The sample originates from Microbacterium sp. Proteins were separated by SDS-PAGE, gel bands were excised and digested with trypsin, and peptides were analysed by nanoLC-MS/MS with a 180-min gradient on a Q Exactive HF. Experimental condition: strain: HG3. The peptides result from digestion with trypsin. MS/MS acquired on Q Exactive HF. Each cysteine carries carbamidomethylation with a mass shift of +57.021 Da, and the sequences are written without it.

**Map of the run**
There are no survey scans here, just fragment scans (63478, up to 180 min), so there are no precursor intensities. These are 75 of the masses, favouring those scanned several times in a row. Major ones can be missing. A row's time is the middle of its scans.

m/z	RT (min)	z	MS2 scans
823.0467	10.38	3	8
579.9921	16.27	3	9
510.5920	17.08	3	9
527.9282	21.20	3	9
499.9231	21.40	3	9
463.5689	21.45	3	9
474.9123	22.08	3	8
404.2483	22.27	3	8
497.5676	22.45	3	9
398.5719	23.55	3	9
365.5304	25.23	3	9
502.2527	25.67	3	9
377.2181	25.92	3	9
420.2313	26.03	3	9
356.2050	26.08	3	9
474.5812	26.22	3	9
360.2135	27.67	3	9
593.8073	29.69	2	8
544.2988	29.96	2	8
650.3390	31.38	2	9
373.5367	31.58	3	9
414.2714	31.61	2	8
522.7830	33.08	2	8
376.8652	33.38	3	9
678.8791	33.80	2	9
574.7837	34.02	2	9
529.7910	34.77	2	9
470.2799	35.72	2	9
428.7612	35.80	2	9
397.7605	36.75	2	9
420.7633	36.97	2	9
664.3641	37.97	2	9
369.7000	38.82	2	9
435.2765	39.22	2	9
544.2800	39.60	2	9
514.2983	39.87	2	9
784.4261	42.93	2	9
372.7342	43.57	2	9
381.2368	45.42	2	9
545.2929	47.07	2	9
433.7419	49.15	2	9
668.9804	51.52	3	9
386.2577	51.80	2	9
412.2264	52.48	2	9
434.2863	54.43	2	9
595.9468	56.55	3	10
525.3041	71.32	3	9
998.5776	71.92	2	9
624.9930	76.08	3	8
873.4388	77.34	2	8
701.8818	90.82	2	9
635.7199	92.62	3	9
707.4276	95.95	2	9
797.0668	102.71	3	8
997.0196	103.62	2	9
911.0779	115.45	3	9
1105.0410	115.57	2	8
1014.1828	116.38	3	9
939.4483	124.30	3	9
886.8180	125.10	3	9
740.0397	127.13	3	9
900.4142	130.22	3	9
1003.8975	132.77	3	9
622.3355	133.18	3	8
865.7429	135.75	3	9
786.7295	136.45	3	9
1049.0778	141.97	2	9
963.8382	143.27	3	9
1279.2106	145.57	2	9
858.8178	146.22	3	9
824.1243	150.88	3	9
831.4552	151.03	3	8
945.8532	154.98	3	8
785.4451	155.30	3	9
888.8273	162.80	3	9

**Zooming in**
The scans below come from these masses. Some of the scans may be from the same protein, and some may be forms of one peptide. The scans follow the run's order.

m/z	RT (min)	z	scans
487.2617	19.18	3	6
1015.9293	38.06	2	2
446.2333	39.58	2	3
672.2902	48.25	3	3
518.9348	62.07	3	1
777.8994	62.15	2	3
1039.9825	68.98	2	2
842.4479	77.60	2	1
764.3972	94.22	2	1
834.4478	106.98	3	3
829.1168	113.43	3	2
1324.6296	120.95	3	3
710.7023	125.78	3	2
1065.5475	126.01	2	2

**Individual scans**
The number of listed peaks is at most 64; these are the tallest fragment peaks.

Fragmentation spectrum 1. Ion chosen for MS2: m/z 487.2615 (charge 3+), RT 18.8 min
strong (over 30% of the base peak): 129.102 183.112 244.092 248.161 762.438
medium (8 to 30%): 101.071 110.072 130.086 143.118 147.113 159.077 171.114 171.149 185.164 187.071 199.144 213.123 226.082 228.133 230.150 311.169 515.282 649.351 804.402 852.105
Best hit: LNQDQVLSKADTK (fairly confident, 90%)
Protein: 50S ribosomal protein L35 (rpmI, A0ACD4BA93, Microbacterium maritypicum)
Annotated peaks: 147.113: y(1) | 248.161: y(2) | 649.351: y(6) | 762.438: y(7) | 228.133: b(2) | 129.102: y(1)-H2O | 130.086: y(1)-NH3 | 230.150: y(2)-H2O | 101.071: imm(Q)

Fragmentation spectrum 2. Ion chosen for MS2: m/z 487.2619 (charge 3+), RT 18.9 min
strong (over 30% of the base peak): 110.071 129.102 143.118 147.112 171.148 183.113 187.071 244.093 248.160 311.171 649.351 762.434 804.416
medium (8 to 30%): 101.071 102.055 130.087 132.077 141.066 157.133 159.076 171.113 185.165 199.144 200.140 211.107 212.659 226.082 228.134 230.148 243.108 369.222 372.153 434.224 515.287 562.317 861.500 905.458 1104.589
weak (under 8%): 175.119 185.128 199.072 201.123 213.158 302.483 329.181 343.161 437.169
Same precursor as scan 1 and at about the same time. Recurring here: that scan's b(2), y(1), y(2), y(6) and y(7).
Best hit: LNQDQVLSKADTK (confident, 99%)
Protein: 50S ribosomal protein L35 (rpmI, A0ACD4BA93, Microbacterium maritypicum)
Annotated peaks: 147.112: y(1) | 248.160: y(2) | 434.224: y(4) | 562.317: y(5) | 649.351: y(6) | 762.434: y(7) | 861.500: y(8) | 1104.589: y(10) | 228.134: b(2) | 129.102: y(1)-H2O | 130.087: y(1)-NH3 | 230.148: y(2)-H2O | 211.107: b(2)-NH3 | 200.140: a(2) | 343.161: DQV internal | 372.153: QDQ internal | 101.071: imm(Q)
Probably mixed in: ADGIVVTPSHNPPR (3+), giving 175.119: y(1) | 187.071: b(2) | 244.093: b(3) | 369.222: y(3) | 804.416: y(7) | 905.458: y(8)

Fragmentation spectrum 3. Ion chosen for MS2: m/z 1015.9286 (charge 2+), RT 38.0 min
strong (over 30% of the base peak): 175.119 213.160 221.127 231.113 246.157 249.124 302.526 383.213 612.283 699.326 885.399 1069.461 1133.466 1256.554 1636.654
Best hit: FTFSNDSVTM(+15.99)DASGGDHAR (fairly confident, 90%)
Annotated peaks: 175.119: y(1) | 246.157: y(2) | 383.213: y(3) | 612.283: y(6) | 699.326: y(7) | 885.399: y(9) | 1133.466: y(11) | 249.124: b(2) | 1069.461: y(11)-CH4SO | 231.113: b(2)-H2O | 221.127: a(2)

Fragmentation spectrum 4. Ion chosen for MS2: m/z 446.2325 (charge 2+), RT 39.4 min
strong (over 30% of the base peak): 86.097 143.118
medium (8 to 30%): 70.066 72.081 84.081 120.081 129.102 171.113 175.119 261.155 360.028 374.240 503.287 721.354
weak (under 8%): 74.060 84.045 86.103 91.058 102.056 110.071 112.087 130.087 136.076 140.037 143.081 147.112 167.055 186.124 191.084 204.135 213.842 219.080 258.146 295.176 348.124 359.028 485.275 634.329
Best hit: GLSMELGGK (confident, 99%)
Protein: 5-carboxymethyl-2-hydroxymuconate semialdehyde dehydrogenase (hpaE, A0AAJ6ASF2, Microbacterium maritypicum)
Annotated peaks: 147.112: y(1) | 204.135: y(2) | 261.155: y(3) | 374.240: y(4) | 503.287: y(5) | 634.329: y(6) | 721.354: y(7) | 171.113: b(2) | 258.146: b(3) | 129.102: y(1)-H2O | 130.087: y(1)-NH3 | 186.124: y(2)-H2O | 485.275: y(5)-H2O | 143.118: a(2) | 191.084: SM-CO internal | 219.080: SM internal | 348.124: SME internal | 84.045: imm(E-H2O) | 84.081: imm(K-NH3) | 86.097: imm(L/I) | 102.056: imm(E)

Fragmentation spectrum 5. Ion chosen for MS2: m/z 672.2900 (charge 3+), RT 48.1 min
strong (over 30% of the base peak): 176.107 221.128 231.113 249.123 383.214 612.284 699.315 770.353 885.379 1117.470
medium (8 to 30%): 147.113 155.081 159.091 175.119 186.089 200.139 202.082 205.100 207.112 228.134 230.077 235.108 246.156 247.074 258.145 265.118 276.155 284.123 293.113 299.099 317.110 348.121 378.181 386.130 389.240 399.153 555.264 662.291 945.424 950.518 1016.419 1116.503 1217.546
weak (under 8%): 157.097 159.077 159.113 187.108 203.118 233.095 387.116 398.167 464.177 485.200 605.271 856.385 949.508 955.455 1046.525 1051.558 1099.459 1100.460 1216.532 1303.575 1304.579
Relative to scan 3, this peptide measures about 15.99 Da lighter. The peaks in common include scan 3's b(2), y(1), y(2), y(3), y(6), y(7) and y(9). Moved by the same mass: that scan's y(11) to 1117.470.
Best hit: FTFSNDSVTMDASGGDHAR (confident, 99%)
Annotated peaks: 175.119: y(1) | 246.156: y(2) | 383.214: y(3) | 555.264: y(5) | 612.284: y(6) | 699.315: y(7) | 770.353: y(8) | 885.379: y(9) | 1016.419: y(10) | 1117.470: y(11) | 1216.532: y(12) | 1303.575: y(13) | 249.123: b(2) | 1099.459: y(11)-H2O | 231.113: b(2)-H2O | 378.181: b(3)-H2O | 221.128: a(2) | 159.077: AS internal | 159.113: SV-CO internal | 187.108: SV internal | 202.082: SN internal | 205.100: TM-CO internal | 207.112: FS-CO internal | 230.077: ND internal | 233.095: TM internal | 235.108: FS internal | 247.074: MD internal | 299.099: SND-H2O internal | 317.110: SND internal | 348.121: TMD internal | 464.177: FSND internal | 1100.460: y(11)-H2O M+1 | 1304.579: y(13) M+1

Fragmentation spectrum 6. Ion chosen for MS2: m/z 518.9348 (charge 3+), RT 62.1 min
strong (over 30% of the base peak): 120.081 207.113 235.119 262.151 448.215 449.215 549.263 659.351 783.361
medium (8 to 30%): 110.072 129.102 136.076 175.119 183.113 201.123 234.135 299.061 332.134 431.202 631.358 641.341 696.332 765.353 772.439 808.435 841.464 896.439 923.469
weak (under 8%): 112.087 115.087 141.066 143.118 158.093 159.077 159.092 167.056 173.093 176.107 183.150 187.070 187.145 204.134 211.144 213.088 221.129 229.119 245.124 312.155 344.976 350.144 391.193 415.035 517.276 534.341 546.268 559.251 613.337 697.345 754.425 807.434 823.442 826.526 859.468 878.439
Best hit: HPDVPLISFTGESR (confident, 99%)
Protein: 5-carboxymethyl-2-hydroxymuconate semialdehyde dehydrogenase (hpaE, A0AAJ6ASF2, Microbacterium maritypicum)
Annotated peaks: 175.119: y(1) | 262.151: y(2) | 391.193: y(3) | 448.215: y(4) | 549.263: y(5) | 696.332: y(6) | 783.361: y(7) | 896.439: y(8) | 235.119: b(2) | 350.144: b(3) | 449.215: b(4) | 546.268: b(5) | 659.351: b(6) | 772.439: b(7) | 859.468: b(8) | 158.093: y(1)-NH3 | 245.124: y(2)-NH3 | 765.353: y(7)-H2O | 878.439: y(8)-H2O | 332.134: b(3)-H2O | 431.202: b(4)-H2O | 641.341: b(6)-H2O | 754.425: b(7)-H2O | 841.464: b(8)-H2O | 631.358: a(6) | 141.066: TG-H2O internal | 159.077: TG internal | 183.113: IS-H2O internal | 183.150: PL-CO internal | 187.070: GE internal | 201.123: IS internal | 211.144: PL internal | 213.088: PD internal | 312.155: PDV internal | 110.072: imm(H) | 112.087: imm(R-NH3) | 120.081: imm(F)

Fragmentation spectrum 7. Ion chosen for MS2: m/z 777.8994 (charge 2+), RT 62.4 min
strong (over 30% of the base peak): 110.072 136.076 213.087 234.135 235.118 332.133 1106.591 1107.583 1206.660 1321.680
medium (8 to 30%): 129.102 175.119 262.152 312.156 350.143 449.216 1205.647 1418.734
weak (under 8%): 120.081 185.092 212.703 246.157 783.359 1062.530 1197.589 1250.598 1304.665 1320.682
The same neutral mass as scan 6, in a different charge state and at about the same time. Recurring here: scan 6's b(2), b(3), b(4), y(1), y(2) and y(7).
Best hit: HPDVPLISFTGESR (confident, 99%)
Protein: 5-carboxymethyl-2-hydroxymuconate semialdehyde dehydrogenase (hpaE, A0AAJ6ASF2, Microbacterium maritypicum)
Annotated peaks: 175.119: y(1) | 262.152: y(2) | 783.359: y(7) | 1106.591: y(10) | 1205.647: y(11) | 1320.682: y(12) | 235.118: b(2) | 350.143: b(3) | 449.216: b(4) | 1107.583: b(10) | 332.133: b(3)-H2O | 185.092: PD-CO internal | 213.087: PD internal | 312.156: PDV internal | 110.072: imm(H) | 120.081: imm(F)

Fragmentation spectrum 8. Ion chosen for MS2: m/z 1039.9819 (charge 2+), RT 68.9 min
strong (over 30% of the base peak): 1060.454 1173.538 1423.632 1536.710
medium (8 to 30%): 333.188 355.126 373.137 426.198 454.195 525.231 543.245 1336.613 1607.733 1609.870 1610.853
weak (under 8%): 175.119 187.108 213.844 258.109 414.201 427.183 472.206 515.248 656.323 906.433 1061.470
Best hit: EGADVAISYLPQEEEDASR (confident, 99%)
Annotated peaks: 175.119: y(1) | 333.188: y(3) | 1060.454: y(9) | 1173.538: y(10) | 1336.613: y(11) | 1423.632: y(12) | 1536.710: y(13) | 1607.733: y(14) | 258.109: b(3) | 373.137: b(4) | 472.206: b(5) | 543.245: b(6) | 656.323: b(7) | 906.433: b(9) | 355.126: b(4)-H2O | 454.195: b(5)-H2O | 525.231: b(6)-H2O | 515.248: a(6)

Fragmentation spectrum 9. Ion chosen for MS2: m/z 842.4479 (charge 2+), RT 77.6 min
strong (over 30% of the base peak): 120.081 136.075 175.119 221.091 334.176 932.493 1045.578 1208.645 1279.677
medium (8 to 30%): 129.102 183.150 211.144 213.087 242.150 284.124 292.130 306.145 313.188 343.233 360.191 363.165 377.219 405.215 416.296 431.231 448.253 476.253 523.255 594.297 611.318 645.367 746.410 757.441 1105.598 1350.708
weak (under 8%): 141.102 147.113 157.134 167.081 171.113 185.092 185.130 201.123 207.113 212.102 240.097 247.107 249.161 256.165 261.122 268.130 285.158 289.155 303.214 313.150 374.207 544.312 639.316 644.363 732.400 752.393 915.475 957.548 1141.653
Best hit: YGLAAYIWTNDLKR (confident, 99%)
Protein: 5-carboxymethyl-2-hydroxymuconate semialdehyde dehydrogenase (hpaE, A0AAJ6ASF2, Microbacterium maritypicum)
Annotated peaks: 175.119: y(1) | 303.214: y(2) | 416.296: y(3) | 645.367: y(5) | 746.410: y(6) | 932.493: y(7) | 1045.578: y(8) | 1208.645: y(9) | 1279.677: y(10) | 1350.708: y(11) | 732.400: y(12)(2+) | 221.091: b(2) | 334.176: b(3) | 405.215: b(4) | 476.253: b(5) | 639.316: b(6) | 752.393: b(7) | 915.475: y(7)-NH3 | 377.219: a(4) | 448.253: a(5) | 611.318: a(6) | 157.134: LA-CO internal | 171.113: GL internal | 185.130: LA internal | 242.150: GLA internal | 256.165: LAA internal | 306.145: AAY internal | 313.188: GLAA internal | 136.075: imm(Y)

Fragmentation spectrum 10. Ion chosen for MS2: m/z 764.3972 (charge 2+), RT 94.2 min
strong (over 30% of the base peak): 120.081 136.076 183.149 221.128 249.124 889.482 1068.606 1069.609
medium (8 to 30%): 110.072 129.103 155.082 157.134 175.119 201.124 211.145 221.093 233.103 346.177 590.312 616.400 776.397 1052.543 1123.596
Relative to scan 9, the neutral mass is about 156.10 Da lighter. Shared peaks include that scan's b(2). Moved by the same mass: scan 9's y(6) to 590.312 (y(5) here), y(7) to 776.397 (y(6) here), y(8) to 889.482 (y(7) here), y(9) to 1052.543 (y(8) here).
Best hit: YGLAAYIWTNDLK (confident, 99%)
Protein: 5-carboxymethyl-2-hydroxymuconate semialdehyde dehydrogenase (hpaE, A0AAJ6ASF2, Microbacterium maritypicum)
Annotated peaks: 590.312: y(5) | 776.397: y(6) | 889.482: y(7) | 1052.543: y(8) | 221.093: b(2) | 129.103: y(1)-H2O | 136.076: imm(Y)

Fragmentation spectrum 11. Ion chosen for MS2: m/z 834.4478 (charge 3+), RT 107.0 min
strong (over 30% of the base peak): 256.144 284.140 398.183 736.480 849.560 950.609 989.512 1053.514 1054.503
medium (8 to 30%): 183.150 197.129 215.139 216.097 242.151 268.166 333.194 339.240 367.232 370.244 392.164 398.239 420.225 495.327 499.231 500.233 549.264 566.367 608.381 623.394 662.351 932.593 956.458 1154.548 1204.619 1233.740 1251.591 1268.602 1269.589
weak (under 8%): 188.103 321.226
Best hit: KPIGVAGLITPWNTPFM(+15.99)LESWK (confident, 99%)
Protein: 5-carboxymethyl-2-hydroxymuconate semialdehyde dehydrogenase (hpaE, A0AAJ6ASF2, Microbacterium maritypicum)
Annotated peaks: 333.194: y(2) | 420.225: y(3) | 549.264: y(4) | 662.351: y(5) | 956.458: y(7) | 1053.514: y(8) | 1154.548: y(9) | 1268.602: y(10) | 339.240: b(3) | 495.327: b(5) | 566.367: b(6) | 623.394: b(7) | 736.480: b(8) | 849.560: b(9) | 950.609: b(10) | 1233.740: b(12) | 989.512: y(8)-CH4SO | 1251.591: y(10)-NH3 | 321.226: b(3)-H2O | 932.593: b(10)-H2O | 188.103: NT-CO internal | 197.129: IT-H2O internal | 215.139: IT internal | 216.097: NT internal | 242.151: AGL internal | 256.144: PW-CO internal | 268.166: PIG internal | 284.140: PW internal | 392.164: PFM(+15.99) internal | 398.183: PWN internal | 499.231: TPWN internal

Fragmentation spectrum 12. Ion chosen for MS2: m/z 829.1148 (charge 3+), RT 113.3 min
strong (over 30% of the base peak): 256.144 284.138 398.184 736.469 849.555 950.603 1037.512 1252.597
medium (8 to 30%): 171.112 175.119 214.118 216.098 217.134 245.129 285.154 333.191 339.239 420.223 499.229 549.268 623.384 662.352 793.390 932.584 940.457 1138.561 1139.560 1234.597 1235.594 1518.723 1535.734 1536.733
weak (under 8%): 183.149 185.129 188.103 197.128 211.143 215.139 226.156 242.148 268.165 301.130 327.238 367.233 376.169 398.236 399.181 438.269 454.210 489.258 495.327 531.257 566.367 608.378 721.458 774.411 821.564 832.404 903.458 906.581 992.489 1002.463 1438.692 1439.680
Relative to scan 11, the neutral mass is about 16.00 Da lighter. Shared peaks include that scan's b(7), b(8), b(9), b(10), y(2), y(3), y(4) and y(5). Shifted by that mass: that scan's y(7) to 940.457, y(8) to 1037.512, y(9) to 1138.561, y(10) to 1252.597.
Best hit: KPIGVAGLITPWNTPFMLESWK (confident, 99%)
Protein: 5-carboxymethyl-2-hydroxymuconate semialdehyde dehydrogenase (hpaE, A0AAJ6ASF2, Microbacterium maritypicum)
Annotated peaks: 333.191: y(2) | 420.223: y(3) | 549.268: y(4) | 662.352: y(5) | 793.390: y(6) | 940.457: y(7) | 1037.512: y(8) | 1138.561: y(9) | 1252.597: y(10) | 1438.692: y(11) | 1535.734: y(12) | 226.156: b(2) | 339.239: b(3) | 495.327: b(5) | 566.367: b(6) | 623.384: b(7) | 736.469: b(8) | 849.555: b(9) | 950.603: b(10) | 531.257: y(4)-H2O | 1234.597: y(10)-H2O | 1518.723: y(12)-NH3 | 932.584: b(10)-H2O | 821.564: a(9) | 171.112: IG internal | 183.149: PI-CO internal | 188.103: NT-CO internal | 197.128: IT-H2O internal | 211.143: PI internal | 215.139: IT internal | 216.098: NT internal | 217.134: PF-CO internal | 242.148: AGL internal | 245.129: PF internal | 256.144: PW-CO internal | 268.165: PIG internal | 284.138: PW internal | 285.154: GVAG internal | 301.130: WN internal | 367.233: PIGV internal | 376.169: PFM internal | 398.184: PWN internal | 438.269: PIGVA internal | 499.229: TPWN internal | 1139.560: y(9) M+1 | 1536.733: y(12) M+1

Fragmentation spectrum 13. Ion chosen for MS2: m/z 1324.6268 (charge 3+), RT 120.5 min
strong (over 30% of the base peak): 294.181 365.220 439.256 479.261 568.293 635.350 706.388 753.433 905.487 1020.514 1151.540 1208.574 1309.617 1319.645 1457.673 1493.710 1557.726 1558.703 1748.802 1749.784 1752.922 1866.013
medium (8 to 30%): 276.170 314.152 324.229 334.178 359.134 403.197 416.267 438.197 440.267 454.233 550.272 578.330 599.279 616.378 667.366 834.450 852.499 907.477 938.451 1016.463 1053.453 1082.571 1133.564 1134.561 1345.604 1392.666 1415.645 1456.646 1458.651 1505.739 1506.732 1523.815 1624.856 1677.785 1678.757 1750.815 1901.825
Best hit: GYISFKPNPEWWGDAPLLDEVTM(+15.99)TGMDAQAGVNAFK (confident, 99%)
Annotated peaks: 294.181: y(2) | 365.220: y(3) | 479.261: y(4) | 578.330: y(5) | 635.350: y(6) | 706.388: y(7) | 834.450: y(8) | 905.487: y(9) | 1020.514: y(10) | 1151.540: y(11) | 1208.574: y(12) | 1309.617: y(13) | 1456.646: y(14) | 1557.726: y(15) | 334.178: b(3) | 907.477: b(8) | 454.233: b(8)(2+) | 1133.564: b(10) | 1319.645: b(11) | 1505.739: b(12) | 1677.785: b(14) | 1748.802: b(15) | 276.170: y(2)-H2O | 1392.666: y(14)-CH4SO | 1493.710: y(15)-CH4SO | 403.197: b(4)-H2O | 550.272: b(5)-H2O | 324.229: PLL internal | 359.134: WGD internal | 438.197: PNPE internal | 439.256: PLLD internal | 667.366: PLLDEV internal | 1134.561: b(10) M+1 | 1506.732: b(12) M+1

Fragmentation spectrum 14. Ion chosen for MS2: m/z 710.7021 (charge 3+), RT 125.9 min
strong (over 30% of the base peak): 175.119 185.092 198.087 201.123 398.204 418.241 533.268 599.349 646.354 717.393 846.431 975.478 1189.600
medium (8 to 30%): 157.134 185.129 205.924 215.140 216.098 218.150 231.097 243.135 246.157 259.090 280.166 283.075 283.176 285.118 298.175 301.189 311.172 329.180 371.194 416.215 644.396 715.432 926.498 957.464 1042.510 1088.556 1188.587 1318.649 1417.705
Best hit: GGTLSPSIVTELEEALDTAAR (confident, 99%)
Annotated peaks: 175.119: y(1) | 246.157: y(2) | 418.241: y(4) | 533.268: y(5) | 646.354: y(6) | 717.393: y(7) | 846.431: y(8) | 975.478: y(9) | 1088.556: y(10) | 1318.649: y(12) | 1417.705: y(13) | 216.098: b(3) | 329.180: b(4) | 416.215: b(5) | 957.464: y(9)-H2O | 198.087: b(3)-H2O | 311.172: b(4)-H2O | 398.204: b(5)-H2O | 301.189: a(4) | 157.134: AL-CO internal | 185.092: SP internal | 185.129: AL internal | 201.123: LS internal | 215.140: TL internal | 231.097: TE internal | 243.135: EL internal | 259.090: EE internal | 280.166: LSP-H2O internal | 298.175: LSP internal

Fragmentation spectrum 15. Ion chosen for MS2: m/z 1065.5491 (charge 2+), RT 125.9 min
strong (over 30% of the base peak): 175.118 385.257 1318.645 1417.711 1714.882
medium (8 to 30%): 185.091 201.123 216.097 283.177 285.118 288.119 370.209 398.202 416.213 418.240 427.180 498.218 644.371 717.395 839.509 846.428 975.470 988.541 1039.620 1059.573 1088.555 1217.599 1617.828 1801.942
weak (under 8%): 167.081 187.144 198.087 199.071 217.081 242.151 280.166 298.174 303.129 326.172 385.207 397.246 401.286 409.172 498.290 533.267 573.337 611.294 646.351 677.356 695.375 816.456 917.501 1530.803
The same neutral mass as scan 14, in a different charge state and at about the same time. The peaks in common include scan 14's y(4), y(5), y(6), y(8), y(9), y(10), y(12) and y(13).
Best hit: GGTLSPSIVTELEEALDTAAR (fairly confident, 95%)
Annotated peaks: 175.118: y(1) | 418.240: y(4) | 533.267: y(5) | 646.351: y(6) | 846.428: y(8) | 975.470: y(9) | 1088.555: y(10) | 1217.599: y(11) | 1318.645: y(12) | 1417.711: y(13) | 1530.803: y(14) | 1617.828: y(15) | 1714.882: y(16) | 216.097: b(3) | 416.213: b(5) | 198.087: b(3)-H2O | 398.202: b(5)-H2O | 695.375: b(8)-H2O | 167.081: SP-H2O internal | 185.091: SP internal | 199.071: DT-H2O internal | 201.123: LS internal | 217.081: DT internal | 280.166: LSP-H2O internal | 288.119: DTA internal | 298.174: LSP internal | 385.207: LSPS internal | 397.246: PSIV internal | 498.290: PSIVT internal

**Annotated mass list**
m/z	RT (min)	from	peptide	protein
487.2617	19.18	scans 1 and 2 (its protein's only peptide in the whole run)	LNQDQVLSKADTK	rpmI (rests on one peptide)
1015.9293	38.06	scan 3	FTFSNDSVTM(+15.99)DASGGDHAR	-
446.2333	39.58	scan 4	GLSMELGGK	hpaE
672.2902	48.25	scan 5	FTFSNDSVTMDASGGDHAR	-
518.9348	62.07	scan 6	HPDVPLISFTGESR	hpaE
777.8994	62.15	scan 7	HPDVPLISFTGESR	hpaE
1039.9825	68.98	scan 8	EGADVAISYLPQEEEDASR	-
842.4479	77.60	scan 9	YGLAAYIWTNDLKR	hpaE
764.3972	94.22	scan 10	YGLAAYIWTNDLK	hpaE
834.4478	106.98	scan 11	KPIGVAGLITPWNTPFM(+15.99)LESWK	hpaE
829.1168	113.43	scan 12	KPIGVAGLITPWNTPFMLESWK	hpaE
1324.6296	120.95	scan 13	GYISFKPNPEWWGDAPLLDEVTM(+15.99)TGMDAQAGVNAFK	-
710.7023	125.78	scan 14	GGTLSPSIVTELEEALDTAAR	-
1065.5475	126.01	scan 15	GGTLSPSIVTELEEALDTAAR	-

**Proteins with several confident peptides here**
- Scans 4, 6, 7, 9, 10, 11 and 12: 5 peptides of 5-carboxymethyl-2-hydroxymuconate semialdehyde dehydrogenase (hpaE, A0AAJ6ASF2, Microbacterium maritypicum). These scans cover residues 149-170, 227-240, 255-263 and 417-430 of its 499 residues.